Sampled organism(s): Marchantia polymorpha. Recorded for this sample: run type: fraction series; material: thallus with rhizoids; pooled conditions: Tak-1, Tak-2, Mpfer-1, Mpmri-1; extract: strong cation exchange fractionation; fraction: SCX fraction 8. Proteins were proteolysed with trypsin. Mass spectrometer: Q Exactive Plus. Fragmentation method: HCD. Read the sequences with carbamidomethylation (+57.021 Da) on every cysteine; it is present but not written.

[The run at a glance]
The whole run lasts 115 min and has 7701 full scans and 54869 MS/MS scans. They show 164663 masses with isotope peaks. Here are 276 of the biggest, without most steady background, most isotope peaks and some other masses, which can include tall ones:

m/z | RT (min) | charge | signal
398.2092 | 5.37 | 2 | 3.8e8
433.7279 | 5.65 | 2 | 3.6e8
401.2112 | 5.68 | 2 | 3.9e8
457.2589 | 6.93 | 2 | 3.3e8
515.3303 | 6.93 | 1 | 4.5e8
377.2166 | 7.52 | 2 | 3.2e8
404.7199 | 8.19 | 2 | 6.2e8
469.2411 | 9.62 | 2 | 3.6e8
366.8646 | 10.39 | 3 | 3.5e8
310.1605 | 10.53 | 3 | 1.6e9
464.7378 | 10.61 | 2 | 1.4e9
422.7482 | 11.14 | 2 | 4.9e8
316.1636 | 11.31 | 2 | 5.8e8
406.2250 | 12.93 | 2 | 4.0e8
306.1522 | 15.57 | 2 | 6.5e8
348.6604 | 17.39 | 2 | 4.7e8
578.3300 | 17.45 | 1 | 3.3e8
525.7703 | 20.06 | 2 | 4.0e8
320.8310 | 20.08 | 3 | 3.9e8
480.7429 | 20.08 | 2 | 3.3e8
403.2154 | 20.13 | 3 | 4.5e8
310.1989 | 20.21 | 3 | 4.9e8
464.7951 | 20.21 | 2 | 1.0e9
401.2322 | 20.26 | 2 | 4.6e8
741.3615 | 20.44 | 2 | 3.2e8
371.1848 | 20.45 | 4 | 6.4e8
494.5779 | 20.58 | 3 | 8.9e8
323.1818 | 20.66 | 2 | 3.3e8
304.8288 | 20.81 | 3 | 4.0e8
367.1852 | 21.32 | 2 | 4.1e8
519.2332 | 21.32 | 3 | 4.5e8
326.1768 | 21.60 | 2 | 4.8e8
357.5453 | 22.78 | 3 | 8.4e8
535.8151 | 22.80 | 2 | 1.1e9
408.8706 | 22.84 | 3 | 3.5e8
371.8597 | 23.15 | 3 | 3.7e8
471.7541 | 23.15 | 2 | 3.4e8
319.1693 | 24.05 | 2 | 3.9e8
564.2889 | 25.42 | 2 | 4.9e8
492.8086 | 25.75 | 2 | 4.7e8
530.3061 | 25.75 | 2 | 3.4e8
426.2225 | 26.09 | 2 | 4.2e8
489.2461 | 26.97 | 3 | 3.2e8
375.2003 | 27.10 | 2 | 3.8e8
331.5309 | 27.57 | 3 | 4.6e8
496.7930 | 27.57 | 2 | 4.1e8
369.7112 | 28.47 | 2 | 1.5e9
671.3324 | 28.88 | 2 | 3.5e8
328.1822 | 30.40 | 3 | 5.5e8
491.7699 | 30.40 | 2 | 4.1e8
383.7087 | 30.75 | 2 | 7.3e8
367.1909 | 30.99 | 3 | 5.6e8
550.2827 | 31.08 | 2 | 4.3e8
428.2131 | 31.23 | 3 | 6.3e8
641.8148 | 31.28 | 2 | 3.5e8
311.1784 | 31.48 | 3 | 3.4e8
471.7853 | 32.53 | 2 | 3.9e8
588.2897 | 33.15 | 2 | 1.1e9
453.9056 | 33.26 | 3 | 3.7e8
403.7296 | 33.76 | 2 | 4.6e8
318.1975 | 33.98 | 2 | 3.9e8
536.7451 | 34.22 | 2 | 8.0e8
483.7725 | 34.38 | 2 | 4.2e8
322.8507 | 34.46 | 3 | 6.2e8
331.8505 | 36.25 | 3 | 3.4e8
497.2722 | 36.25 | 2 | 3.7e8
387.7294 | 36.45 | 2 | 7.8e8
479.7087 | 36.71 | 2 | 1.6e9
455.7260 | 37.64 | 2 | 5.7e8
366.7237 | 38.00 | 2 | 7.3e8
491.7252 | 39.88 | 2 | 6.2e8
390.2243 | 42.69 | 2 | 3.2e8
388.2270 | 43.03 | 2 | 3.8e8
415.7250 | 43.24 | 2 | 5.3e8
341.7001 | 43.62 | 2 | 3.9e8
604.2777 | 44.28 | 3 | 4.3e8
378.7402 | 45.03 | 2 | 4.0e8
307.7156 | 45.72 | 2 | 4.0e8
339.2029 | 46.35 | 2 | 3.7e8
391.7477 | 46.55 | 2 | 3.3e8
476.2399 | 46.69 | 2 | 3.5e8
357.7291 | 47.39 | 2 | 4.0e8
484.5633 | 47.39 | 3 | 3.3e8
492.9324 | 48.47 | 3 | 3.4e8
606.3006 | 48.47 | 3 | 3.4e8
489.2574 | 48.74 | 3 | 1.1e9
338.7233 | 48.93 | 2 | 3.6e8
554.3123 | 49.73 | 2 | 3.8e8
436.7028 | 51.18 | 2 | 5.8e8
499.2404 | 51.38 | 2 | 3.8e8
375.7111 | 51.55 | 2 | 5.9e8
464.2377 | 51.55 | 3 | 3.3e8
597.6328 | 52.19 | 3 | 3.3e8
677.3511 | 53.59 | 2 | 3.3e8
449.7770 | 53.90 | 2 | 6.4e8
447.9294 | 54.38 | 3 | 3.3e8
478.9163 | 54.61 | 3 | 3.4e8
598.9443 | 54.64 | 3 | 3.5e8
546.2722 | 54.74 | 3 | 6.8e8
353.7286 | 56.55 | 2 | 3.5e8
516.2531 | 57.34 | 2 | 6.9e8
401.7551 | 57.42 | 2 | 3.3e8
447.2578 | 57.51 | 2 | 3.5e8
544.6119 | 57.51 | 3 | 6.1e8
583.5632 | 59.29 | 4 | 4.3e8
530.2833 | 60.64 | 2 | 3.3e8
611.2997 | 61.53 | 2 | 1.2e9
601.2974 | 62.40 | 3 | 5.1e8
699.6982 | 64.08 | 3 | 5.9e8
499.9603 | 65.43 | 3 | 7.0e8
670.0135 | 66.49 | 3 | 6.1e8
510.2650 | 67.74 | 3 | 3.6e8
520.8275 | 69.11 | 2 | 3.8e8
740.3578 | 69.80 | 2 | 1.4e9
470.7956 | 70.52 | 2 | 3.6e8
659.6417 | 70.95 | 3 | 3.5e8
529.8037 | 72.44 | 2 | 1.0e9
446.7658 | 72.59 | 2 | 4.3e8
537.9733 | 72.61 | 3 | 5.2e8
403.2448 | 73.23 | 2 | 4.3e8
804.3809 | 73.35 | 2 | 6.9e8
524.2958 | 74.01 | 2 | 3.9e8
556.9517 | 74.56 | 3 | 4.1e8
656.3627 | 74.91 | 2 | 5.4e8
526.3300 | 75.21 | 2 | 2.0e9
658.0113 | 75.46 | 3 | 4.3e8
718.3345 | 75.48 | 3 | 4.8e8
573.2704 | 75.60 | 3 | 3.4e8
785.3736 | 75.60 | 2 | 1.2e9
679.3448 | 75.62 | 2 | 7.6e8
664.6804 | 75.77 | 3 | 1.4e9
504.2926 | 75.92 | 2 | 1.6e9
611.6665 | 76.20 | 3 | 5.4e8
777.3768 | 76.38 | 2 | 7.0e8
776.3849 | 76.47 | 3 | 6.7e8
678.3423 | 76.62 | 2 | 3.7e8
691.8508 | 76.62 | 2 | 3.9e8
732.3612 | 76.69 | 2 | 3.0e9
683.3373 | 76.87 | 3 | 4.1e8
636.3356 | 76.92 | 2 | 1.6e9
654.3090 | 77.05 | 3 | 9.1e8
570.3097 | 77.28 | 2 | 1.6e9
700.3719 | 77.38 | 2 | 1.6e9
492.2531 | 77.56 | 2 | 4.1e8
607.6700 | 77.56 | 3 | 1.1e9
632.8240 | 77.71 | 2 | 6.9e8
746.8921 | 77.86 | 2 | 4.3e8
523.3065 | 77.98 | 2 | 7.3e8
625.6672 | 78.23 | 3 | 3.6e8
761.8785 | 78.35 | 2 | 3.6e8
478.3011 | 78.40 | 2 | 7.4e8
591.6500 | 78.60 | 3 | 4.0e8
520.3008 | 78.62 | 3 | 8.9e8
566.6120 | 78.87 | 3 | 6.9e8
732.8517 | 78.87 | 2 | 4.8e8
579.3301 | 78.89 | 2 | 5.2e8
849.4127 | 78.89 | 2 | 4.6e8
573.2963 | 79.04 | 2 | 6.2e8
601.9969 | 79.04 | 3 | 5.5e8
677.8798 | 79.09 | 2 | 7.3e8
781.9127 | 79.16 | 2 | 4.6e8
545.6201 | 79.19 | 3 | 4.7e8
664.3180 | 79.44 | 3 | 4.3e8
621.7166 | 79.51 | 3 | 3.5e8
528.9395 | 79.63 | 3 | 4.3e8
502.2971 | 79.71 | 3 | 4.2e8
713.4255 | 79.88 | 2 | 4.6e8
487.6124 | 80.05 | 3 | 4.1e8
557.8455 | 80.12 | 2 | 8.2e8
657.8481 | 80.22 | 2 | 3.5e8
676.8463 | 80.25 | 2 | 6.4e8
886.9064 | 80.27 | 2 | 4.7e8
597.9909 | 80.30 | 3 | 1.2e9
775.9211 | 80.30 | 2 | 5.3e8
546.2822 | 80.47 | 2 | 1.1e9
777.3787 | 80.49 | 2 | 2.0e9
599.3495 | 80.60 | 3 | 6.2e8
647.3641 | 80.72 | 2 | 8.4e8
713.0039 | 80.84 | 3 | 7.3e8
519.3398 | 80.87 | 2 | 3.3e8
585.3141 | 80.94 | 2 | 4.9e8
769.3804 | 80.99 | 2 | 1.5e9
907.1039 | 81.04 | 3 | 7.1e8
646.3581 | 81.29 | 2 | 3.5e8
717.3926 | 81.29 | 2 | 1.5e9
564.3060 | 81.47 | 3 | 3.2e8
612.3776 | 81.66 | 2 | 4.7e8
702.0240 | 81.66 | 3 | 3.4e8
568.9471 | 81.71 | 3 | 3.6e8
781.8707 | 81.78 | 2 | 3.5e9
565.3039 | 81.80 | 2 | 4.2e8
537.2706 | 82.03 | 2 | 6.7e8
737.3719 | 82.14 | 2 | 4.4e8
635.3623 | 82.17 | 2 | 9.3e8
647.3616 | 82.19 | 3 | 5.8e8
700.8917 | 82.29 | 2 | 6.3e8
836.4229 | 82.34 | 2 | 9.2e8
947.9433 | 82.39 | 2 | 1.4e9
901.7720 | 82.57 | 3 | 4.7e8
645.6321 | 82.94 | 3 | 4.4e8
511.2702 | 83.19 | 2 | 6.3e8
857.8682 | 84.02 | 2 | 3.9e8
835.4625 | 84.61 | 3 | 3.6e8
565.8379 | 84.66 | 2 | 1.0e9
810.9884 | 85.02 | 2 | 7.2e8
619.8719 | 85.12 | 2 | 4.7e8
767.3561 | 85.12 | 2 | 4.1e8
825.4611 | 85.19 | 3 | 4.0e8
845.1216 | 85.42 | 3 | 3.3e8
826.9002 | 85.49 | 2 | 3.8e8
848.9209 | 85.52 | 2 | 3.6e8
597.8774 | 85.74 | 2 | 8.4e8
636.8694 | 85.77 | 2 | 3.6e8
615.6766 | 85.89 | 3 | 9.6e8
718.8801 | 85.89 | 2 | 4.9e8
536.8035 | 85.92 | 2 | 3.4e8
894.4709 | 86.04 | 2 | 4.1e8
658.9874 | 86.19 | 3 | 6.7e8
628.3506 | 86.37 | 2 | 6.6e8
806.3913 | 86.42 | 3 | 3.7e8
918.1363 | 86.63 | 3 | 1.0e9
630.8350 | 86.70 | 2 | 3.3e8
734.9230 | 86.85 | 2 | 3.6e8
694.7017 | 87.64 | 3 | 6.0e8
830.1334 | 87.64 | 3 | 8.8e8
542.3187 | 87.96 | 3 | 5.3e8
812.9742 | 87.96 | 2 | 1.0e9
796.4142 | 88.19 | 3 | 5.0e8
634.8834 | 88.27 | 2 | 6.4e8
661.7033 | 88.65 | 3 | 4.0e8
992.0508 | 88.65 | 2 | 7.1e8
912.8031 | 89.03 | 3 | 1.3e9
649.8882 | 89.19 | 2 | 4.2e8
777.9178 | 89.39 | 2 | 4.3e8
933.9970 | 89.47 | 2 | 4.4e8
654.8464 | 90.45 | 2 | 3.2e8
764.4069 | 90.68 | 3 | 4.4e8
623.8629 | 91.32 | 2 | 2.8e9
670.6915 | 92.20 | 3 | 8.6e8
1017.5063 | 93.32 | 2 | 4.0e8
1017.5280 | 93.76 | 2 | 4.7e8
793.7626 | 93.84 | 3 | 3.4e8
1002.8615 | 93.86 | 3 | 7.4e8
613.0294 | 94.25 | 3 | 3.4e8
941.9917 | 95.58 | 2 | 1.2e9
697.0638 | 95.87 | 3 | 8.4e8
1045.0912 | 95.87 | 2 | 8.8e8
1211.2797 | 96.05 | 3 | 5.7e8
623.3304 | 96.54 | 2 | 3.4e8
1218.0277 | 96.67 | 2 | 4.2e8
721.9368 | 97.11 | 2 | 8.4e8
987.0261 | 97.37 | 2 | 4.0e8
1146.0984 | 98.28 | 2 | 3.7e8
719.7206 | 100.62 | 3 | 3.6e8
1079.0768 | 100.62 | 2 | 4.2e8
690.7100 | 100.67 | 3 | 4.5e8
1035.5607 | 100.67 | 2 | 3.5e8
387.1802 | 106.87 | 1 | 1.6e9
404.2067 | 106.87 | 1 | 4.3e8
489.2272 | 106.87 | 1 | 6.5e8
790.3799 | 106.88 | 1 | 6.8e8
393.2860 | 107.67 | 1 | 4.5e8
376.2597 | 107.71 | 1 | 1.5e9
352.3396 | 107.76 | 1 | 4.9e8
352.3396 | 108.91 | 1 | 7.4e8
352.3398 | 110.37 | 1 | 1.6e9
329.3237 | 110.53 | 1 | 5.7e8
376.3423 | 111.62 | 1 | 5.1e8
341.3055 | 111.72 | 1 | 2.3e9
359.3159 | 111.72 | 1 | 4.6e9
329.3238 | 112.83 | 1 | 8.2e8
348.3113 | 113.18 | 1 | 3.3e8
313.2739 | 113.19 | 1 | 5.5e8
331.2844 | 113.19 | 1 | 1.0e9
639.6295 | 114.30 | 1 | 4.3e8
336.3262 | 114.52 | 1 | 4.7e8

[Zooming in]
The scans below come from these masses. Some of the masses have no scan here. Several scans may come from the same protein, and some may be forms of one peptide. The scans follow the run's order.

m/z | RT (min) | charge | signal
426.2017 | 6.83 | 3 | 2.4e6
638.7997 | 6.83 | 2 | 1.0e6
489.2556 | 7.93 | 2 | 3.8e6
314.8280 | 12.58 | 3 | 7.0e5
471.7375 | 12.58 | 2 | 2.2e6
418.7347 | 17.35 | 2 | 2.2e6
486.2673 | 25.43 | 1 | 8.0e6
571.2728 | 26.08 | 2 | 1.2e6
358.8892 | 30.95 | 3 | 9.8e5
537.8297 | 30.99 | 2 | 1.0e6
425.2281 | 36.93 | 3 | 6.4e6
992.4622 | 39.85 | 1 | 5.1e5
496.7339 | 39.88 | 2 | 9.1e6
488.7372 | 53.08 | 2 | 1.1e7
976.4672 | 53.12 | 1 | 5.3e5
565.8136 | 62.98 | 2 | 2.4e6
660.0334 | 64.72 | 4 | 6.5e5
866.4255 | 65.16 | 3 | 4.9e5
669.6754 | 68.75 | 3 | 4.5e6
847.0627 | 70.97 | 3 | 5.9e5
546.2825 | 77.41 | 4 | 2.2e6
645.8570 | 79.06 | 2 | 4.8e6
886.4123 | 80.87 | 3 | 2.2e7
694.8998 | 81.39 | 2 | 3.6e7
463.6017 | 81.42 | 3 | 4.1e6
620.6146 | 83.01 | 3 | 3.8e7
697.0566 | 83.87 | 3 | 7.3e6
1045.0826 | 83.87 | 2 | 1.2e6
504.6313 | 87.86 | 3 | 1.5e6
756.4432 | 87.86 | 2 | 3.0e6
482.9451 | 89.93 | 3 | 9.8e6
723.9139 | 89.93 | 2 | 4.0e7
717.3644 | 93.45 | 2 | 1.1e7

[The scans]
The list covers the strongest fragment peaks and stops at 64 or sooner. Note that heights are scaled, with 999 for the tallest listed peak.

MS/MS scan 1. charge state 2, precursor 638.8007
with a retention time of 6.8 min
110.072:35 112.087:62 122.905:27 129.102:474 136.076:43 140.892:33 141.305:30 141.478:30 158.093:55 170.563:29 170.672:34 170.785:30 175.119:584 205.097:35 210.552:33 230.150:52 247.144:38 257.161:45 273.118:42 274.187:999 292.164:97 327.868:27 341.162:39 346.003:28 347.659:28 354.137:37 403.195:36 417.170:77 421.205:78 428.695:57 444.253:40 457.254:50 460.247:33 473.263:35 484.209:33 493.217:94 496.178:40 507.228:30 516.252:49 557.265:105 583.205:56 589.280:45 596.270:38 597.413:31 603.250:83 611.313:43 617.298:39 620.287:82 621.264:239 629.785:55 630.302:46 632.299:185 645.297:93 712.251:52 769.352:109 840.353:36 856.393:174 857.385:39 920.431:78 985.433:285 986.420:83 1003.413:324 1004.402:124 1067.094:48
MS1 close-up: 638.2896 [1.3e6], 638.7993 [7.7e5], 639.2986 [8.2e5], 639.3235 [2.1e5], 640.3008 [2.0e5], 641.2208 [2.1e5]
ID: YKESHGDADVR (confidence 99%)
From: DNA/RNA-binding domain-containing protein (AXG93_1335s1060, A0A176W884)
What each peak is: 110.07 imm(H) | 112.09 imm(R-NH3) | 136.08 imm(Y) | 158.09 y1-NH3 | 175.12 y1 | 257.16 y2-NH3 | 274.19 y2 | 292.16 b2 | 354.14 int(ESH) | 403.20 b3-H2O | 421.21 b3 | 428.70 y8++ | 460.25 y4 | 484.21 y9-H2O++ | 493.22 y9++ | 557.27 y10++ | 617.30 a5 | 629.79 parent-H2O++ | 632.30 y6 | 645.30 b5 | 769.35 y7 | 856.39 y8 | 985.43 y9 | 1003.41 b9

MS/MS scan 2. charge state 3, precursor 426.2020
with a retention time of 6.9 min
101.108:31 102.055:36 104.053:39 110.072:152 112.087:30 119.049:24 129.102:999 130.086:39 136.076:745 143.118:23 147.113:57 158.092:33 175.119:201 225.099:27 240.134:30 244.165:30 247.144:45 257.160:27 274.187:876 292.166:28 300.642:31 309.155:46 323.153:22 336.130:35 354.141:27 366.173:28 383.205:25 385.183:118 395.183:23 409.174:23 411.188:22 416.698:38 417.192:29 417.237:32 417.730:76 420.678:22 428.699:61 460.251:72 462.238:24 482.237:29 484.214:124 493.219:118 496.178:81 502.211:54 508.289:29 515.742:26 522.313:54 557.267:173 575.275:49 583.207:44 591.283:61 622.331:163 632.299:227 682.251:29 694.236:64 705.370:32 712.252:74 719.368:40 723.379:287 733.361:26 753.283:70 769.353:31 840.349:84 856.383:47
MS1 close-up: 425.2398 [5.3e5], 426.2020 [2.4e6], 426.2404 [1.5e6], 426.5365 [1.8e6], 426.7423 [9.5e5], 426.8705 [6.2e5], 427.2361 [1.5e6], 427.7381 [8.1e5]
Same neutral mass as scan 1, in a different charge state and at about the same time. Shared peaks include scan 1's y2, y4, y6, y7, y8, y8++, y9++ and y10++.
ID: YKESHGDADVR (confidence 99%)
From: DNA/RNA-binding domain-containing protein (AXG93_1335s1060, A0A176W884)
What each peak is: 101.11 imm(K) | 102.06 imm(E) | 110.07 imm(H) | 112.09 imm(R-NH3) | 136.08 imm(Y) | 158.09 y1-NH3 | 175.12 y1 | 225.10 int(SH) | 257.16 y2-NH3 | 274.19 y2 | 292.17 b2 | 323.15 b5++ | 336.13 int(ESH-H2O) | 354.14 int(ESH) | 385.18 y7++ | 409.17 b7++ | 428.70 y8++ | 460.25 y4 | 482.24 int(KESH) | 484.21 y9-H2O++ | 493.22 y9++ | 502.21 b9++ | 557.27 y10++ | 575.28 y5 | 632.30 y6 | 769.35 y7 | 856.38 y8

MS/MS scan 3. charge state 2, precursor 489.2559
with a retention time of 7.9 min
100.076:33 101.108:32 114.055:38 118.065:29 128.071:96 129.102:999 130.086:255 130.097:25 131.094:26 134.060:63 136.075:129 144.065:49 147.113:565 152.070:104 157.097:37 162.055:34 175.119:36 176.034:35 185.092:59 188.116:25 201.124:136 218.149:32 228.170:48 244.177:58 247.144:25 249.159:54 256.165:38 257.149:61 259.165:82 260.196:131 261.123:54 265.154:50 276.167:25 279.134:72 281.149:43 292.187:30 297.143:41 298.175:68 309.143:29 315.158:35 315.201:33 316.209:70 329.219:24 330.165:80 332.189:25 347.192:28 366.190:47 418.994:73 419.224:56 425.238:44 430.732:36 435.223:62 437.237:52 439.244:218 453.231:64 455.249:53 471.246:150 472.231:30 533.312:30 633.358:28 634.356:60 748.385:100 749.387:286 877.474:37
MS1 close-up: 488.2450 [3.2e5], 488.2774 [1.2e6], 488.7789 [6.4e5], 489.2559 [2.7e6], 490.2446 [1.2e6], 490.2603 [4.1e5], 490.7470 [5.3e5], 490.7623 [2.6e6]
ID: no confident match

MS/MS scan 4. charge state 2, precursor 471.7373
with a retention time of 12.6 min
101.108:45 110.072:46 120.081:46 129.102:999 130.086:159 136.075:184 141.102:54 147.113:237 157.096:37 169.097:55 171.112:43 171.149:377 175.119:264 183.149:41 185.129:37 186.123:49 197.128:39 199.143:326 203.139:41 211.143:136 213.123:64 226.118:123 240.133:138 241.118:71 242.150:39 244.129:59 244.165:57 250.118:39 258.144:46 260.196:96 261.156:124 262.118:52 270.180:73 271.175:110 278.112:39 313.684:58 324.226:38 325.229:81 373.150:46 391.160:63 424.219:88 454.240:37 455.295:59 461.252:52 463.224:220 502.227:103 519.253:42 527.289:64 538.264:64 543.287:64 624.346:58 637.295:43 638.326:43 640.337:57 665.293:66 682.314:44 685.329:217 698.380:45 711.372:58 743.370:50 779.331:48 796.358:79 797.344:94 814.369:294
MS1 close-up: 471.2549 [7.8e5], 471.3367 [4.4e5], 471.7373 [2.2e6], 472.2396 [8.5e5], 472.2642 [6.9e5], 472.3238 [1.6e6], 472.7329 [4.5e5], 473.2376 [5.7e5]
ID: KEFNYNK (confidence 99%)
From: SUI1 domain-containing protein (AXG93_1112s1050, A0A176WAM0)
What each peak is: 101.11 a1 | 120.08 imm(F) | 129.10 y1-H2O | 130.09 y1-NH3 | 136.08 imm(Y) | 147.11 y1 | 240.13 b2-H2O | 241.12 b2-NH3 | 244.13 y2-NH3 | 258.14 b2 | 261.16 y2 | 373.15 int(EFN-H2O) | 391.16 int(EFN) | 424.22 y3 | 463.22 parent-NH3++ | 502.23 b4-NH3 | 519.25 b4 | 538.26 y4 | 665.29 b5-NH3 | 682.31 b5 | 685.33 y5 | 779.33 b6-NH3 | 796.36 b6 | 797.34 y6-NH3 | 814.37 y6

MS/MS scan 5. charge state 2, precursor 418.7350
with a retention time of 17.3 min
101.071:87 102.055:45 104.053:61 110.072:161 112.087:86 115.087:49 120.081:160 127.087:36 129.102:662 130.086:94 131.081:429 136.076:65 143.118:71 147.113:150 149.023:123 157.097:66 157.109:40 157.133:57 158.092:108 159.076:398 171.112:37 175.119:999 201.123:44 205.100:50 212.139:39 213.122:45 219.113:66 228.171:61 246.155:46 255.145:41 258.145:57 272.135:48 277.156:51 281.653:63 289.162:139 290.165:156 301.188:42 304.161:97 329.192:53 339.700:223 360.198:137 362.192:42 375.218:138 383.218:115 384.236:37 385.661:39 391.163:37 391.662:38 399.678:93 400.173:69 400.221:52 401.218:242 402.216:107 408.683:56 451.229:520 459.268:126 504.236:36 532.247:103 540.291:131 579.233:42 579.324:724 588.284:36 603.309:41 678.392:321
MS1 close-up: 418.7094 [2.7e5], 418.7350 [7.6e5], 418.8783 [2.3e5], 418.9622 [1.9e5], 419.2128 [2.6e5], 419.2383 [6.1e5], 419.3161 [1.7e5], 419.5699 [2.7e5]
ID: SAVKFER (confidence 99%)
From: Uncharacterized protein (AXG93_3017s1260, A0A176WJJ2)
What each peak is: 102.06 imm(E) | 112.09 imm(R-NH3) | 120.08 imm(F) | 131.08 a2 | 143.12 int(AV-CO) | 157.11 y1-H2O | 158.09 y1-NH3 | 159.08 b2 | 171.11 int(AV) | 175.12 y1 | 228.17 int(VK) | 258.15 b3 | 281.65 y4-NH3++ | 290.17 y4++ | 304.16 y2 | 339.70 y5++ | 375.22 y6++ | 451.23 y3 | 579.32 y4 | 678.39 y5

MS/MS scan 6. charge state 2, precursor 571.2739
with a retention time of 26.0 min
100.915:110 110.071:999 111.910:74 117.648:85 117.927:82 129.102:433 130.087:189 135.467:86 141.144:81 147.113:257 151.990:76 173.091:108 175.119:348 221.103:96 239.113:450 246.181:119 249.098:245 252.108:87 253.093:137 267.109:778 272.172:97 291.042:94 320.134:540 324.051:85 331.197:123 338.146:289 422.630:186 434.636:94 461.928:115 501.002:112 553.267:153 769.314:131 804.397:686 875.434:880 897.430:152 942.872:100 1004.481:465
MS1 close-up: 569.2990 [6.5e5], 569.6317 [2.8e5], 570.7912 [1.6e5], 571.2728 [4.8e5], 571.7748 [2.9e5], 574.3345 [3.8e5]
ID: HEAPQAAFDR (confidence 75%); another sequence or form (confidence 25%)
From: DUF4378 domain-containing protein (MARPO_0151s0019, A0A2R6W507), if the peptide is right
What each peak is: 110.07 imm(H) | 175.12 y1 | 239.11 a2 | 249.10 b2-H2O | 267.11 b2 | 320.13 b3-H2O | 338.15 b3 | 804.40 y7 | 875.43 y8 | 1004.48 y9

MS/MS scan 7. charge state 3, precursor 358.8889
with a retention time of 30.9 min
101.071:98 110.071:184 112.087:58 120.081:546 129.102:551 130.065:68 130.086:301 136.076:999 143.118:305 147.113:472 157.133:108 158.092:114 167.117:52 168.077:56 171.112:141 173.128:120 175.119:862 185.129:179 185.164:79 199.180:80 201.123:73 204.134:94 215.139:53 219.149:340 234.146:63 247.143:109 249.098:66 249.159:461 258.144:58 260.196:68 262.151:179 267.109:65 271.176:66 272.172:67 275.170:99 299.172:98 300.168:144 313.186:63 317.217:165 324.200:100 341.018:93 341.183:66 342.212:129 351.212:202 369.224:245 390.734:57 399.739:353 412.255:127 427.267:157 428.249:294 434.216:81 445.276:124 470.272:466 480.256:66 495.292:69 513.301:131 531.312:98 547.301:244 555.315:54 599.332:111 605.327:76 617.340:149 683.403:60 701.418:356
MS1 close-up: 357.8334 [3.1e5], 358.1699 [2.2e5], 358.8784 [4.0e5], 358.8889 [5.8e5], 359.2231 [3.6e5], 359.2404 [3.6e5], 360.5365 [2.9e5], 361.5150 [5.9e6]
ID: KSLTTVQGLK (confidence 99%)
From: SUI1 domain-containing protein (AXG93_1112s1050, A0A176WAM0)
What each peak is: 101.07 imm(Q) | 129.10 y1-H2O | 130.09 y1-NH3 | 147.11 y1 | 260.20 y2 | 317.22 y3 | 412.26 b4-H2O | 427.27 y4-H2O | 428.25 y4-NH3 | 445.28 y4 | 513.30 b5-H2O | 531.31 b5

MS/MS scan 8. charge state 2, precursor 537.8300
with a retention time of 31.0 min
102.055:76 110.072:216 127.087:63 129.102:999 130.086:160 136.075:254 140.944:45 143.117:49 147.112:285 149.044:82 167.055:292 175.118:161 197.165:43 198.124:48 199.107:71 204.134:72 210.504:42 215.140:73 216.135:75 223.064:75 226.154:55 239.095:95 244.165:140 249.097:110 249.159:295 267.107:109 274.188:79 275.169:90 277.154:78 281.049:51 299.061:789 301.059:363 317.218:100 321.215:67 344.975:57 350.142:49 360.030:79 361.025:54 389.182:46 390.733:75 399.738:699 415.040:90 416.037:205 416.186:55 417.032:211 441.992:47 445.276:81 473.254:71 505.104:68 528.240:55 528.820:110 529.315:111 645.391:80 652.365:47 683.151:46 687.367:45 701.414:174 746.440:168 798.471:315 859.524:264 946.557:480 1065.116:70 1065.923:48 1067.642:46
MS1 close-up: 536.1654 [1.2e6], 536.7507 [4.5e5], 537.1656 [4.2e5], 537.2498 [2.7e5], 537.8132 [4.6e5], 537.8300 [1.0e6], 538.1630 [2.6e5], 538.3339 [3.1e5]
The same neutral mass as scan 7, at another charge and at about the same time. Recurring here: that scan's y1, y3 and y4.
ID: KSLTTVQGLK (confidence 99%)
From: SUI1 domain-containing protein (AXG93_1112s1050, A0A176WAM0)
What each peak is: 129.10 y1-H2O | 130.09 y1-NH3 | 147.11 y1 | 198.12 b2-H2O | 199.11 b2-NH3 | 216.14 b2 | 317.22 y3 | 445.28 y4 | 528.82 parent-H2O++ | 529.32 parent-NH3++ | 645.39 y6 | 746.44 y7 | 859.52 y8 | 946.56 y9

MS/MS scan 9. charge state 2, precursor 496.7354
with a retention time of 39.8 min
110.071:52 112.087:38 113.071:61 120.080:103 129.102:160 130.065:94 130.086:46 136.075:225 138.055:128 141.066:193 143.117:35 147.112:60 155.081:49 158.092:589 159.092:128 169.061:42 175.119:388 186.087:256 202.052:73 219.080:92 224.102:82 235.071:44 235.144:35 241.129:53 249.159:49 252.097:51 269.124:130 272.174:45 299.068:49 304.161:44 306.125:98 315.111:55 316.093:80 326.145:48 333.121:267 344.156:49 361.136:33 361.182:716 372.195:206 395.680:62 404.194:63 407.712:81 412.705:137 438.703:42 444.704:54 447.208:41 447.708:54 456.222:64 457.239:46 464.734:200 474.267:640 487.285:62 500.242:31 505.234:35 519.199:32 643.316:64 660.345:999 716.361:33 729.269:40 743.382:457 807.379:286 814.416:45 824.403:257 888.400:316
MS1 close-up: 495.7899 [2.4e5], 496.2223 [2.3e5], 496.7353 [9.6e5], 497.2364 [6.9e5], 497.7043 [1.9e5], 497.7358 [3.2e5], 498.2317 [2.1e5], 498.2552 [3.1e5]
ID: NAM[Oxidation]WIGER (confidence 99%)
From: Uncharacterized protein (AXG93_4009s1230, A0A176W3T7)
What each peak is: 112.09 imm(R-NH3) | 158.09 a2 | 159.09 imm(W) | 169.06 b2-NH3 | 175.12 y1 | 186.09 b2 | 219.08 int(AM[Oxidation]) | 269.12 b3-CH4SO | 304.16 y2 | 315.11 b3-H2O | 316.09 b3-NH3 | 333.12 b3 | 344.16 y3-NH3 | 361.18 y3 | 372.20 y6-CH4SO++ | 395.68 y6-NH3++ | 404.19 y6++ | 447.21 int(M[Oxidation]WI) | 457.24 y4-NH3 | 464.73 parent-CH4SO++ | 474.27 y4 | 519.20 b4 | 643.32 y5-NH3 | 660.35 y5 | 743.38 y6-CH4SO | 807.38 y6 | 814.42 y7-CH4SO

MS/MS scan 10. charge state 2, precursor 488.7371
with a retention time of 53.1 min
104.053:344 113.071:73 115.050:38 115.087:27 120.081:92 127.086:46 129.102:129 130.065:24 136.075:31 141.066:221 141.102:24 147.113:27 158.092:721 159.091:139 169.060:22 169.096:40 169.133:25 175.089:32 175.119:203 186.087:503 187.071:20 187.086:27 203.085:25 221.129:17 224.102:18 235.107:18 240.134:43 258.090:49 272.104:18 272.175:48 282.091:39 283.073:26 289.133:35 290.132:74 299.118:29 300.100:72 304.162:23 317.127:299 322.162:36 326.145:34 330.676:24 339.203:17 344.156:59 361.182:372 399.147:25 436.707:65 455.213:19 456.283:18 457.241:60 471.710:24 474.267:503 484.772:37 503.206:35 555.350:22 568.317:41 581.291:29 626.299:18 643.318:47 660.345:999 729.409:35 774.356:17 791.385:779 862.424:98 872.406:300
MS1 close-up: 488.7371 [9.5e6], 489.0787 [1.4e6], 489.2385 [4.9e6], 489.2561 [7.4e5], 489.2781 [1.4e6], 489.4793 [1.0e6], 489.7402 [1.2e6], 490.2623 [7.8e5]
Compared with scan 9, the neutral mass is about 16.00 Da lighter. Shared peaks include that scan's b2, y1, y2, y3, y4 and y5. Shifted by that mass: scan 9's b3 to 317.13, b4 to 503.21, y6 to 791.39.
ID: NAMWIGER (confidence 99%)
From: Uncharacterized protein (AXG93_4009s1230, A0A176W3T7)
What each peak is: 104.05 imm(M) | 158.09 a2 | 159.09 imm(W) | 169.06 b2-NH3 | 175.09 int(AM-CO) | 175.12 y1 | 186.09 b2 | 187.07 int(GE) | 203.09 int(AM) | 289.13 a3 | 299.12 b3-H2O | 300.10 b3-NH3 | 304.16 y2 | 317.13 b3 | 322.16 y5-NH3++ | 330.68 y5++ | 344.16 y3-NH3 | 361.18 y3 | 457.24 y4-NH3 | 474.27 y4 | 503.21 b4 | 643.32 y5-NH3 | 660.35 y5 | 774.36 y6-NH3 | 791.39 y6 | 862.42 y7

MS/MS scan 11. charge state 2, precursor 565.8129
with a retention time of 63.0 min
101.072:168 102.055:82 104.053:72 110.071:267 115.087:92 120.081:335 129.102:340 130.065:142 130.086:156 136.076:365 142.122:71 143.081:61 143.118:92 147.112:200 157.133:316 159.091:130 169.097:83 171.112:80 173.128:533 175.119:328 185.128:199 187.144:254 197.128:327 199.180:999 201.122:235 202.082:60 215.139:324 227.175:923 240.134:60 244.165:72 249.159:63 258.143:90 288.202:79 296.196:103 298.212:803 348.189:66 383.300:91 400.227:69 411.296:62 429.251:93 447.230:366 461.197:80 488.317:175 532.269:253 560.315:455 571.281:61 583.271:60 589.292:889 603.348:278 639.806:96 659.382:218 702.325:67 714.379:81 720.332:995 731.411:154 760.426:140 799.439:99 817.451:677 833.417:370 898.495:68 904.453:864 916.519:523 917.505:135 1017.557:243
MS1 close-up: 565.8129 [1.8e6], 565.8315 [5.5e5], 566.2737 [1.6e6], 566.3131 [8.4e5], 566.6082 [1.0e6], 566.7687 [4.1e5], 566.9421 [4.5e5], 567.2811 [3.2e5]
ID: LLAIMGPSGSGK (confidence 80%); ILAIMGPSGSGK (confidence 10%); ILALMGPSGSGK (confidence 10%)
I/L variants: identical fragment masses.
From: ABC transporter domain-containing protein (Mp_3g18640, A0AAF6B297)
What each peak is, assuming the first: 104.05 imm(M) | 129.10 y1-H2O | 130.09 y1-NH3 | 147.11 y1 | 157.13 int(LA-CO) | 185.13 int(LA) | 199.18 a2 | 202.08 int(GSG) | 227.18 b2 | 298.21 b3 | 348.19 y4 | 383.30 a4 | 411.30 b4 | 429.25 int(LAIM) | 532.27 y6 | 571.28 y7-H2O | 589.29 y7 | 702.33 y8-H2O | 720.33 y8 | 833.42 y9 | 904.45 y10

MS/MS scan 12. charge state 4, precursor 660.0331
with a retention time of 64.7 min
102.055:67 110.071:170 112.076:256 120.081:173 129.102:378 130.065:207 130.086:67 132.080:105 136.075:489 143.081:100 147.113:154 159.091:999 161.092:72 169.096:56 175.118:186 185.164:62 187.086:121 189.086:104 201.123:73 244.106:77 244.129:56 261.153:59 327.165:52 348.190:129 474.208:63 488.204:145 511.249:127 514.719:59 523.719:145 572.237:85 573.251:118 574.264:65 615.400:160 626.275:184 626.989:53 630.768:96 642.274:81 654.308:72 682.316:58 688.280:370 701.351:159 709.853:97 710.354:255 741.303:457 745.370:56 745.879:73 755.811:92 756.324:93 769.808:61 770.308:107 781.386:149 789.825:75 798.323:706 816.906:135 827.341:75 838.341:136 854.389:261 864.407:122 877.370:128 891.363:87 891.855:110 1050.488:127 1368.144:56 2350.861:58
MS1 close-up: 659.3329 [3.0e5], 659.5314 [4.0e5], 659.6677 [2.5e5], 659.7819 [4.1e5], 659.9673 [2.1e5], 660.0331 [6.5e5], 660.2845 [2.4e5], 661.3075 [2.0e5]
ID: GNERDEHHAVDDYGWLDDYSNK with an M+2 precursor (confidence 99%)
From: DNA/RNA-binding domain-containing protein (AXG93_1335s1060, A0A176W884)
What each peak is: 102.06 imm(E) | 110.07 imm(H) | 129.10 y1-H2O | 130.09 y1-NH3 | 136.08 imm(Y) | 147.11 y1 | 159.09 imm(W) | 244.11 int(GW) | 244.13 y2-NH3 | 261.15 y2 | 348.19 y3 | 488.20 b8++ | 511.25 y4 | 514.72 b9-H2O++ | 523.72 b9++ | 572.24 b5 | 573.25 b10++ | 626.28 y5 | 630.77 b11++ | 688.28 b12++ | 741.30 y6 | 769.81 b13++ | 770.31 b13++ iso1 | 798.32 b14++ | 838.34 b7 | 854.39 y7 | 891.36 b15++

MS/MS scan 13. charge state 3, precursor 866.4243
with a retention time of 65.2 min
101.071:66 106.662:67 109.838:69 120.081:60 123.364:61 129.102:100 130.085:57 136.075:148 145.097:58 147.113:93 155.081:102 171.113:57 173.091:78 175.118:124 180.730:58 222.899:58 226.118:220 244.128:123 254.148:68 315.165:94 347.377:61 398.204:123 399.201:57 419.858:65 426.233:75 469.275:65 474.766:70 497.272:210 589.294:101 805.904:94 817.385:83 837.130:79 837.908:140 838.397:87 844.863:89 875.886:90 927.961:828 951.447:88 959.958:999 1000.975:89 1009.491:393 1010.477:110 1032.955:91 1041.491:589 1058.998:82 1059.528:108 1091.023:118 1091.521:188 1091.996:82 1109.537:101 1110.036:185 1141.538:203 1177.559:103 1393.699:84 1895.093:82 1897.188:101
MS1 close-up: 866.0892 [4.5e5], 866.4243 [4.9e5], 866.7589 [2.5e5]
ID: ATAATVYPFPGM[Oxidation]GASQQEQLSNRR with an M+1 precursor (confidence 50%); ATAATVYPFP[Oxidation]GMGASQQEQLSNRR with an M+1 precursor (confidence 35%)
Positional isomers that this scan does not fully resolve.
From: DNA/RNA-binding domain-containing protein (AXG93_1335s1060, A0A176W884)
What each peak is, assuming the first: 101.07 imm(Q) | 120.08 imm(F) | 136.08 imm(Y) | 145.10 a2 | 155.08 b2-H2O | 173.09 b2 | 175.12 y1 | 226.12 b3-H2O | 244.13 b3 | 315.17 b4 | 398.20 b5-H2O | 399.20 int(PFPG) | 497.27 b6-H2O | 927.96 y17-CH4SO++ | 951.45 y17-NH3++ | 959.96 y17++ | 1009.49 y18-CH4SO++ | 1041.49 y18++ | 1091.02 y19++ | 1091.52 y19++ iso1 | 1141.54 y20++

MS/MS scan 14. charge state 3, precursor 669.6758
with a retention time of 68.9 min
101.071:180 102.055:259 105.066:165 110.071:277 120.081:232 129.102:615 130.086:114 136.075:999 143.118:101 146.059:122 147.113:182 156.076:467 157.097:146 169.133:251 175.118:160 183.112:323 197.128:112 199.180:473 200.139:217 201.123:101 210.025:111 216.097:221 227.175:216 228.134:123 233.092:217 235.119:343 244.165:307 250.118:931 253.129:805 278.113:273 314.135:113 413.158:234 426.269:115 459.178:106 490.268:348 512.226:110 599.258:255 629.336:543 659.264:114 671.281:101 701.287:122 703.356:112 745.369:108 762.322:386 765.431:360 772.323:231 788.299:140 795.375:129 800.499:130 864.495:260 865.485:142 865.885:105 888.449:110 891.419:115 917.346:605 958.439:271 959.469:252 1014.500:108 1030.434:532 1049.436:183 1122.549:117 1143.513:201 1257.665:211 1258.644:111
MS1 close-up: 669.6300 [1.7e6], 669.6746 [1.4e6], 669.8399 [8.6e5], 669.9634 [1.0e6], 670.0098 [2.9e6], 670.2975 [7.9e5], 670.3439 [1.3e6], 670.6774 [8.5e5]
ID: REEEDEELIVFKPM[Oxidation]VK (confidence 99%)
From: DNA/RNA-binding domain-containing protein (AXG93_1335s1060, A0A176W884)
What each peak is: 102.06 imm(E) | 120.08 imm(F) | 129.10 y1-H2O | 130.09 y1-NH3 | 147.11 y1 | 426.27 y4-CH4SO | 459.18 b7++ | 490.27 y4 | 659.26 b5 | 765.43 y6 | 788.30 b6 | 800.50 y7-CH4SO | 864.50 y7 | 917.35 b7 | 1030.43 b8 | 1143.51 b9

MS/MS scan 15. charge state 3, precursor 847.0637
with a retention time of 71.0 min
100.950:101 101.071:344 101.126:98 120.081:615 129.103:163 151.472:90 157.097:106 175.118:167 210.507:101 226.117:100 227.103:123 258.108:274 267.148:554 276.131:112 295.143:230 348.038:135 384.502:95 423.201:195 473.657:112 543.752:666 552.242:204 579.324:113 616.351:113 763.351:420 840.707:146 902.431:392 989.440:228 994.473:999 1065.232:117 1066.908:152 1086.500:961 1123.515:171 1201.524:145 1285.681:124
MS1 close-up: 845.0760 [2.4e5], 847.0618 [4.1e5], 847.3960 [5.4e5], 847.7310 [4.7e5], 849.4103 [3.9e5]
ID: FFQEPNSVFNKDPPEPESTSSR (confidence 90%)
From: DUF4378 domain-containing protein (MARPO_0151s0019, A0A2R6W507)
What each peak is: 101.07 imm(Q) | 120.08 imm(F) | 175.12 y1 | 227.10 int(EP) | 258.11 int(QE) | 267.15 a2 | 276.13 int(FQ) | 295.14 b2 | 423.20 b3 | 543.75 y10++ | 552.24 b4 | 989.44 y9 | 994.47 y18++ | 1086.50 y10 | 1201.52 y11

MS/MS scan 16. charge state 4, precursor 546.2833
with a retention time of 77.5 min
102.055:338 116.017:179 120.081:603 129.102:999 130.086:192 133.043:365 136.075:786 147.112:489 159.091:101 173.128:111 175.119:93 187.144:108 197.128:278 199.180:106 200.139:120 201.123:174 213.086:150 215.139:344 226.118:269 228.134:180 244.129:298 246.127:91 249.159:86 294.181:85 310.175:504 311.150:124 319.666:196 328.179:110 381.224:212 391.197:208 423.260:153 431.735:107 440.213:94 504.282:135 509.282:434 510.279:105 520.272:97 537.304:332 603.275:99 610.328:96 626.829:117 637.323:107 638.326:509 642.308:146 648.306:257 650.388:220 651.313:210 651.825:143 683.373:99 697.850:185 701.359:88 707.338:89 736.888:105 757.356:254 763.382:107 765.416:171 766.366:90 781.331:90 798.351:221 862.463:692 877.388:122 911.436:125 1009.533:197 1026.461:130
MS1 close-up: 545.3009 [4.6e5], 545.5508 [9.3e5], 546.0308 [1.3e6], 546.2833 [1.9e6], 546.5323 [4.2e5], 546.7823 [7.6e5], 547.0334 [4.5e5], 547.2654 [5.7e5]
ID: ELRQECIDKFPDLNIYK with an M+1 precursor (confidence 99%)
From: Uncharacterized protein (AXG93_4009s1230, A0A176W3T7)
What each peak is: 102.06 a1 | 120.08 imm(F) | 129.10 y1-H2O | 130.09 y1-NH3 | 133.04 imm(C(cam)) | 136.08 imm(Y) | 147.11 y1 | 200.14 int(LN-CO) | 213.09 int(PD) | 215.14 a2 | 228.13 int(LN) | 244.13 int(DK) | 310.18 y2 | 319.67 b5-H2O++ | 381.22 b3-H2O | 391.20 int(DKF) | 423.26 y3 | 431.74 y7++ | 440.21 int(PDLN) | 504.28 int(IDKF) | 509.28 b4-H2O | 520.27 y4-NH3 | 537.30 y4 | 626.83 y10++ | 638.33 b5-H2O | 650.39 y5 | 651.31 b10-H2O++ | 683.37 y11++ | 757.36 b12-H2O++ | 763.38 y12++ | 765.42 y6 | 766.37 b12++ | 798.35 b6-H2O | 862.46 y7 | 911.44 b7-H2O | 1009.53 y8 | 1026.46 b8-H2O

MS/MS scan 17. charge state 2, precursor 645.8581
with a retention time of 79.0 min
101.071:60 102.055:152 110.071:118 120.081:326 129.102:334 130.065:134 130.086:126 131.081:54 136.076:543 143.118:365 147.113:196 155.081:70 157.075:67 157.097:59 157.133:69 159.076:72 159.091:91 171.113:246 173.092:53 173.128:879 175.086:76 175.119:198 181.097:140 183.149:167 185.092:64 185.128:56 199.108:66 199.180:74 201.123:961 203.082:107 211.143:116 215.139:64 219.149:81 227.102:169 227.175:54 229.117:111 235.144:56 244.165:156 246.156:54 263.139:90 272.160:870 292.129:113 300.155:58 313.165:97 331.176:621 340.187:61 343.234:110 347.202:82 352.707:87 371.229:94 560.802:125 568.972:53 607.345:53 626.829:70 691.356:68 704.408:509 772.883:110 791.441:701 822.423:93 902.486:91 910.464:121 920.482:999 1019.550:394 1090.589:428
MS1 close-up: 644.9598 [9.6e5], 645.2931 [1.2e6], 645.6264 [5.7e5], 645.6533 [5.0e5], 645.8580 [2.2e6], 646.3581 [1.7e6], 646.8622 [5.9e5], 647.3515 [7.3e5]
ID: SLAVESPFLTAR (confidence 99%)
From: DNA/RNA-binding domain-containing protein (AXG93_1335s1060, A0A176W884)
What each peak is: 102.06 imm(E) | 120.08 imm(F) | 143.12 int(AV-CO) | 155.08 int(TA-H2O) | 157.10 int(SP-CO) | 157.13 int(LA-CO) | 171.11 int(AV) | 173.09 int(TA) | 173.13 a2 | 175.12 y1 | 185.09 int(SP) | 185.13 int(LA) | 201.12 b2 | 215.14 int(LT) | 229.12 int(VE) | 244.17 a3 | 246.16 y2 | 272.16 b3 | 300.16 int(AVE) | 343.23 a4 | 347.20 y3 | 352.71 y6++ | 371.23 b4 | 704.41 y6 | 791.44 y7 | 920.48 y8 | 1019.55 y9 | 1090.59 y10

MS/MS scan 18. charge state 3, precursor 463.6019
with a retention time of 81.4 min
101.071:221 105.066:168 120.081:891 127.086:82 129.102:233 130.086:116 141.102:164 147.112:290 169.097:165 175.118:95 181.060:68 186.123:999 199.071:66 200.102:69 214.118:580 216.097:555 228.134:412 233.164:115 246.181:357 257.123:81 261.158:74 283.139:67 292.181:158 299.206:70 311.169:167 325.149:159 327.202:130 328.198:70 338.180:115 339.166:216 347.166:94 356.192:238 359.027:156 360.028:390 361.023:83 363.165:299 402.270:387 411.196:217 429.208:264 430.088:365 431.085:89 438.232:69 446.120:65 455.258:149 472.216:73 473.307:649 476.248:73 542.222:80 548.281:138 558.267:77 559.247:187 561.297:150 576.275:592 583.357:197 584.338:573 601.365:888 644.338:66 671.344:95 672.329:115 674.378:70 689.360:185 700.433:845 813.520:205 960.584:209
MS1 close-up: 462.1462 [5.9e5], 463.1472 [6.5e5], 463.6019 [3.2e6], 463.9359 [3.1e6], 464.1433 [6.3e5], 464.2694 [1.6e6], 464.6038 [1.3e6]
ID: NVSQFLVQAGVVK (confidence 99%)
From: SUI1 domain-containing protein (AXG93_1112s1050, A0A176WAM0)
What each peak is: 101.07 imm(Q) | 120.08 imm(F) | 129.10 y1-H2O | 130.09 y1-NH3 | 147.11 y1 | 186.12 a2 | 200.10 int(QA) | 214.12 b2 | 216.10 int(SQ) | 228.13 int(VQ) | 233.16 int(FL-CO) | 246.18 y2 | 257.12 int(QAG) | 261.16 int(FL) | 283.14 b3-H2O | 327.20 int(AGVV) | 356.19 int(VQAG) | 363.17 int(SQF) | 402.27 y4 | 411.20 b4-H2O | 429.21 b4 | 473.31 y5 | 476.25 int(SQFL) | 548.28 a5 | 558.27 b5-H2O | 559.25 b5-NH3 | 576.28 b5 | 584.34 y6-NH3 | 601.37 y6 | 671.34 b6-H2O | 672.33 b6-NH3 | 689.36 b6 | 700.43 y7 | 813.52 y8 | 960.58 y9

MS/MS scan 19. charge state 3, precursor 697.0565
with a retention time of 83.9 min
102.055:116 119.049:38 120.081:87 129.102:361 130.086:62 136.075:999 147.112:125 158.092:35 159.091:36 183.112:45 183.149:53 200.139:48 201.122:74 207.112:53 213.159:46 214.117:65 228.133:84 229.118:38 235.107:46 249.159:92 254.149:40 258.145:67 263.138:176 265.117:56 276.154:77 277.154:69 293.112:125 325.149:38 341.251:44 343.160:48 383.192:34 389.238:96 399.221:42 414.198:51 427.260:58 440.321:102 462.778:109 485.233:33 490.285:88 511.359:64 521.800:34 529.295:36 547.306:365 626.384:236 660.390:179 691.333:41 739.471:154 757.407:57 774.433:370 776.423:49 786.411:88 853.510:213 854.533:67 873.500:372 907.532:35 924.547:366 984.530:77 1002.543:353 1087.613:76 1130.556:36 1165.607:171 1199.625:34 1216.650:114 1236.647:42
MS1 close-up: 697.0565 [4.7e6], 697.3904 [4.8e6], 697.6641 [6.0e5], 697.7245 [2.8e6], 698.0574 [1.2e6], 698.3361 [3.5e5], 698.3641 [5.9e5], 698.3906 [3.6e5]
ID: KVLVADINAYEVNLGTLEK (confidence 99%)
From: Uncharacterized protein (AXG93_3017s1260, A0A176WJJ2)
What each peak is: 102.06 imm(E) | 129.10 y1-H2O | 130.09 y1-NH3 | 136.08 imm(Y) | 147.11 y1 | 200.14 int(IN-CO) | 201.12 int(DI-CO) | 207.11 int(AY-CO) | 213.16 int(VL) | 214.12 int(VN) | 228.13 int(IN) | 229.12 int(DI) | 235.11 int(AY) | 258.15 y2-H2O | 265.12 int(YE-CO) | 276.15 y2 | 293.11 int(YE) | 341.25 b3 | 343.16 int(DIN) | 389.24 y3 | 399.22 int(LVAD) | 414.20 int(ADIN) | 427.26 b8++ | 440.32 b4 | 462.78 b9++ | 490.29 y4 | 511.36 b5 | 529.30 y5-H2O | 547.31 y5 | 626.38 b6 | 660.39 y6 | 739.47 b7 | 757.41 y7-NH3 | 774.43 y7 | 853.51 b8 | 873.50 y8 | 924.55 b9 | 984.53 y9-H2O | 1002.54 y9 | 1087.61 b10 | 1165.61 y10 | 1199.63 b11-NH3 | 1216.65 b11 | 1236.65 y11

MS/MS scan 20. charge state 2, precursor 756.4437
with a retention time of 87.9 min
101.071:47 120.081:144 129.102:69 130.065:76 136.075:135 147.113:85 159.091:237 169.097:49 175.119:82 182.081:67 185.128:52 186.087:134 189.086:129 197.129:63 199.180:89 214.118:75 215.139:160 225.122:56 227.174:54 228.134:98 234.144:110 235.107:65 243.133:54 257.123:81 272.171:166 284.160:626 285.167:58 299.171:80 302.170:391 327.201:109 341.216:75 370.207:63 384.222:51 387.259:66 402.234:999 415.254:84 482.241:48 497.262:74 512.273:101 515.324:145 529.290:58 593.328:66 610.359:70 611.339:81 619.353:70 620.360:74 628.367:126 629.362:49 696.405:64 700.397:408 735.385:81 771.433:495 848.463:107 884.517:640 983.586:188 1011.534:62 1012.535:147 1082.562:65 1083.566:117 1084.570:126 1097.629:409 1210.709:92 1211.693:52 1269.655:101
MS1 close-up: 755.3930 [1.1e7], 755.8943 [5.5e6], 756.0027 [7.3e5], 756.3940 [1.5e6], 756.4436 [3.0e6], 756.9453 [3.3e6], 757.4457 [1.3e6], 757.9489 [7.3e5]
ID: TSLINVLAGQLPASK (confidence 99%)
From: ABC transporter domain-containing protein (Mp_3g18640, A0AAF6B297)
What each peak is: 101.07 imm(Q) | 129.10 y1-H2O | 147.11 y1 | 169.10 int(PA) | 185.13 int(LA) | 186.09 int(GQ) | 189.09 b2 | 199.18 int(LI-CO) | 214.12 int(NV) | 227.17 int(LI) | 228.13 int(IN) | 234.14 y2 | 257.12 int(AGQ) | 284.16 b3-H2O | 299.17 int(GQL) | 302.17 b3 | 327.20 int(INV) | 341.22 int(LIN) | 370.21 int(LAGQ) | 384.22 y4-H2O | 387.26 a4 | 402.23 y4 | 415.25 b4 | 512.27 b5-NH3 | 610.36 b6-H2O | 611.34 b6-NH3 | 628.37 b6 | 700.40 y7 | 771.43 y8 | 884.52 y9 | 983.59 y10 | 1097.63 y11 | 1210.71 y12

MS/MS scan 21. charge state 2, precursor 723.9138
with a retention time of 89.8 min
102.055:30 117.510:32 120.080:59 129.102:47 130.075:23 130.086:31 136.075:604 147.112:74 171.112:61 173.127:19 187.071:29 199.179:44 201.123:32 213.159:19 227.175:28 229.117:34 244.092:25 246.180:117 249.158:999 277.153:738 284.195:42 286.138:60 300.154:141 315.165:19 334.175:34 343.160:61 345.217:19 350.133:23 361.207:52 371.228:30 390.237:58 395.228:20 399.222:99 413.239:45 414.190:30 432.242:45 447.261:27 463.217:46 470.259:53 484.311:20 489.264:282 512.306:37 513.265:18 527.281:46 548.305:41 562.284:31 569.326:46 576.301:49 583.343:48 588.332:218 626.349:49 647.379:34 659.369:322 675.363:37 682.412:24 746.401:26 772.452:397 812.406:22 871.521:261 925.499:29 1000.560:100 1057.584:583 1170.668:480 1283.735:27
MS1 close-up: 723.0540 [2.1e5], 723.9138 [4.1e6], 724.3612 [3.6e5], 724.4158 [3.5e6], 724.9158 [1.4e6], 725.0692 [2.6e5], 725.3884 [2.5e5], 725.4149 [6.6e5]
ID: YLLGEVLAVGADVK (confidence 99%)
From: Uncharacterized protein (AXG93_3017s1260, A0A176WJJ2)
What each peak is: 102.06 imm(E) | 129.10 y1-H2O | 130.09 y1-NH3 | 136.08 imm(Y) | 147.11 y1 | 171.11 int(LG) | 187.07 int(GE) | 199.18 int(LL-CO) | 201.12 int(EV-CO) | 213.16 int(VL) | 227.18 int(LL) | 229.12 int(EV) | 244.09 int(GAD) | 246.18 y2 | 249.16 a2 | 277.15 b2 | 284.20 int(LLG) | 286.14 int(GEV) | 300.15 int(LGE) | 343.16 int(VGAD) | 361.21 y3 | 390.24 b3 | 399.22 int(LGEV) | 413.24 int(LLGE) | 432.24 y4 | 447.26 b4 | 489.26 y5 | 548.31 a5 | 576.30 b5 | 588.33 y6 | 659.37 y7 | 675.36 b6 | 772.45 y8 | 871.52 y9 | 1000.56 y10 | 1057.58 y11 | 1170.67 y12

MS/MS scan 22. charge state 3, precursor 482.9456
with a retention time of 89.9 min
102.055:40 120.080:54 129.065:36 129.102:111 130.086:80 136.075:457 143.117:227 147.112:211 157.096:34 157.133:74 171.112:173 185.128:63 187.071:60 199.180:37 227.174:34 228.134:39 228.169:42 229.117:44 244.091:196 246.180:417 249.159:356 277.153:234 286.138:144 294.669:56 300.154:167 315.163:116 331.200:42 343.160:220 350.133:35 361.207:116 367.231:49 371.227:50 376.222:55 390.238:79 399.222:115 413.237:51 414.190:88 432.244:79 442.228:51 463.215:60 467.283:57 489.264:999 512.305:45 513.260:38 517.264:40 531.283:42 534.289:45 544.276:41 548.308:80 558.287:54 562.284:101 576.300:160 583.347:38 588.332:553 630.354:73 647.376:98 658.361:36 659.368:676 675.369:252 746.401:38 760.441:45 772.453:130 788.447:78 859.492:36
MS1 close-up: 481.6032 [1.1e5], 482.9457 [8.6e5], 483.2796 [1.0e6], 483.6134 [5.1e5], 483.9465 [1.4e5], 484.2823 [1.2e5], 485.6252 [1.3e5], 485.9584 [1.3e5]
The same neutral mass as scan 21, in a different charge state and at about the same time. Recurring here: that scan's y1, y2, y3, y4, y5, y6, y7 and y8.
ID: YLLGEVLAVGADVK (confidence 99%)
From: Uncharacterized protein (AXG93_3017s1260, A0A176WJJ2)
What each peak is: 102.06 imm(E) | 129.07 int(GA) | 129.10 y1-H2O | 130.09 y1-NH3 | 136.08 imm(Y) | 143.12 int(LG-CO) | 147.11 y1 | 157.10 int(VG) | 157.13 int(LA-CO) | 171.11 int(LG) | 185.13 int(LA) | 187.07 int(GE) | 199.18 int(LL-CO) | 227.17 int(LL) | 228.13 int(AVG) | 228.17 y2-H2O | 229.12 int(EV) | 244.09 int(GAD) | 246.18 y2 | 249.16 a2 | 277.15 b2 | 286.14 int(GEV) | 294.67 y6++ | 300.15 int(LGE) | 343.16 int(VGAD) | 361.21 y3 | 390.24 b3 | 399.22 int(LGEV) | 413.24 int(LLGE) | 432.24 y4 | 489.26 y5 | 548.31 a5 | 558.29 b5-H2O | 576.30 b5 | 588.33 y6 | 647.38 a6 | 659.37 y7 | 675.37 b6 | 772.45 y8 | 788.45 b7 | 859.49 b8

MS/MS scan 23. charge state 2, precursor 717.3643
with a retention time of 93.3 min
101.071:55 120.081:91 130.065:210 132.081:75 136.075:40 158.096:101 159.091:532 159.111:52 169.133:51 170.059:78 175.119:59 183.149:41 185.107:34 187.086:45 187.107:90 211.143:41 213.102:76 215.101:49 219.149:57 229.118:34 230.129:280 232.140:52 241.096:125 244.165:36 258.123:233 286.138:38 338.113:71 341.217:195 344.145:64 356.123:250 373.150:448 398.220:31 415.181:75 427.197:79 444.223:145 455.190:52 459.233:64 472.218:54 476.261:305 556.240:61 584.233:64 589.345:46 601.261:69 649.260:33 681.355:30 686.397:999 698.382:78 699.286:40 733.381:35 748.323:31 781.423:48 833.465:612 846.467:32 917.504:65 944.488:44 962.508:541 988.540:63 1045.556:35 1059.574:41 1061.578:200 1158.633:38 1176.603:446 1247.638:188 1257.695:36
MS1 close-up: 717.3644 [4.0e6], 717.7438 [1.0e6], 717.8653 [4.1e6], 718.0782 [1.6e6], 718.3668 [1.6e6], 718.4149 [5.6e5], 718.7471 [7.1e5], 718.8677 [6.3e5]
ID: WADVEFPLPFGR (confidence 99%)
From: ATP citrate synthase (AXG93_4908s1150, A0A176WA76)
What each peak is: 120.08 imm(F) | 159.09 imm(W) | 175.12 y1 | 183.15 int(PL-CO) | 187.11 int(DV-CO) | 211.14 int(PL) | 215.10 int(DV) | 229.12 int(VE) | 230.13 a2 | 232.14 y2 | 258.12 b2 | 286.14 int(ADV) | 344.15 int(DVE) | 373.15 b3 | 415.18 int(ADVE) | 444.22 a4 | 459.23 y4-NH3 | 472.22 b4 | 476.26 y4 | 589.35 y5 | 601.26 b5 | 686.40 y6 | 748.32 b6 | 833.47 y7 | 962.51 y8 | 1061.58 y9 | 1176.60 y10 | 1247.64 y11
Probably co-isolated: QTLAGLNPVVIQALTQYPPK, charge 3, m/z 717.75; its peaks: 244.17 y2 | 341.22 y3 | 698.38 b7 | 846.47 y7 | 917.50 y8

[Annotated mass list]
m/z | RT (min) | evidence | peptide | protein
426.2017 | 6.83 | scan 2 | YKESHGDADVR | DNA/RNA-binding domain-containing protein (A0A176W884)
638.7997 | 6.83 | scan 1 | YKESHGDADVR | DNA/RNA-binding domain-containing protein (A0A176W884)
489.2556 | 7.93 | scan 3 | unknown | -
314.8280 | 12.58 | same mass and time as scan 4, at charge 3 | KEFNYNK | SUI1 domain-containing protein (A0A176WAM0)
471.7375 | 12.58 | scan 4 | KEFNYNK | SUI1 domain-containing protein (A0A176WAM0)
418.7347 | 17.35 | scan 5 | SAVKFER | Uncharacterized protein (A0A176WJJ2)
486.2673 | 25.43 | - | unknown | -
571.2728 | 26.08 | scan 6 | HEAPQAAFDR (uncertain) | DUF4378 domain-containing protein (A0A2R6W507), if the peptide is right
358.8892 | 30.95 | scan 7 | KSLTTVQGLK | SUI1 domain-containing protein (A0A176WAM0)
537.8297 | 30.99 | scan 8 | KSLTTVQGLK | SUI1 domain-containing protein (A0A176WAM0)
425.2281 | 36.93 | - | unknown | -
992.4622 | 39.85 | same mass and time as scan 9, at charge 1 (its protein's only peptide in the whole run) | NAM[Oxidation]WIGER | Uncharacterized protein (A0A176W3T7) (rests on one peptide)
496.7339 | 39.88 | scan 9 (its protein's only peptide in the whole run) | NAM[Oxidation]WIGER | Uncharacterized protein (A0A176W3T7) (rests on one peptide)
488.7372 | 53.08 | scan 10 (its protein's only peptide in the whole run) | NAMWIGER | Uncharacterized protein (A0A176W3T7) (rests on one peptide)
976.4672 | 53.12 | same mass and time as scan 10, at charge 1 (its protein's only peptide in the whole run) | NAMWIGER | Uncharacterized protein (A0A176W3T7) (rests on one peptide)
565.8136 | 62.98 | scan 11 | LLAIMGPSGSGK (I or L uncertain) | ABC transporter domain-containing protein (A0AAF6B297)
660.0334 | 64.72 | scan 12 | GNERDEHHAVDDYGWLDDYSNK with an M+2 precursor | DNA/RNA-binding domain-containing protein (A0A176W884)
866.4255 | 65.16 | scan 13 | ATAATVYPFPGM[Oxidation]GASQQEQLSNRR with an M+1 precursor (site uncertain) | DNA/RNA-binding domain-containing protein (A0A176W884)
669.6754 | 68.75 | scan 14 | REEEDEELIVFKPM[Oxidation]VK | DNA/RNA-binding domain-containing protein (A0A176W884)
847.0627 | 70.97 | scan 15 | FFQEPNSVFNKDPPEPESTSSR | DUF4378 domain-containing protein (A0A2R6W507)
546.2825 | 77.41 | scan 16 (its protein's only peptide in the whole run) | ELRQECIDKFPDLNIYK with an M+1 precursor | Uncharacterized protein (A0A176W3T7) (rests on one peptide)
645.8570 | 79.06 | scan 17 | SLAVESPFLTAR | DNA/RNA-binding domain-containing protein (A0A176W884)
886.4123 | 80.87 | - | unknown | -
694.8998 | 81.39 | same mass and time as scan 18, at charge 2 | NVSQFLVQAGVVK | SUI1 domain-containing protein (A0A176WAM0)
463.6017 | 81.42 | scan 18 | NVSQFLVQAGVVK | SUI1 domain-containing protein (A0A176WAM0)
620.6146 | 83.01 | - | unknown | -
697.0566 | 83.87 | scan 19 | KVLVADINAYEVNLGTLEK | Uncharacterized protein (A0A176WJJ2)
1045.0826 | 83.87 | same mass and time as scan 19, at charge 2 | KVLVADINAYEVNLGTLEK | Uncharacterized protein (A0A176WJJ2)
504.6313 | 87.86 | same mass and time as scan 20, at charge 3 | TSLINVLAGQLPASK | ABC transporter domain-containing protein (A0AAF6B297)
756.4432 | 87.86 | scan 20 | TSLINVLAGQLPASK | ABC transporter domain-containing protein (A0AAF6B297)
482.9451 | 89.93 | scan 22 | YLLGEVLAVGADVK | Uncharacterized protein (A0A176WJJ2)
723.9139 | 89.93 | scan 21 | YLLGEVLAVGADVK | Uncharacterized protein (A0A176WJJ2)
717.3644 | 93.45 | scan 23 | WADVEFPLPFGR | ATP citrate synthase (A0A176WA76)

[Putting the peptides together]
- Scans 1, 2, 12, 13, 14 and 17: 5 peptides of DNA/RNA-binding domain-containing protein (AXG93_1335s1060, A0A176W884). These scans cover residues 197-207, 255-266, 678-693, 1081-1102 and 1140-1163 of its 1259 residues.
- Scans 4, 7, 8 and 18: 3 peptides of SUI1 domain-containing protein (AXG93_1112s1050, A0A176WAM0). These scans cover residues 120-136 and 219-231 of its 240 residues.
- Scans 5, 19, 21 and 22: 3 peptides of Uncharacterized protein (AXG93_3017s1260, A0A176WJJ2). These scans cover residues 91-111 and 118-136 of its 150 residues.
- Scans 9, 10 and 16: 2 peptides of Uncharacterized protein (AXG93_4009s1230, A0A176W3T7). These scans cover residues 200-216 and 272-279 of its 293 residues.
- Scans 11 and 20: 2 peptides of ABC transporter domain-containing protein (Mp_3g18640, A0AAF6B297). These scans cover residues 100-126 of its 701 residues.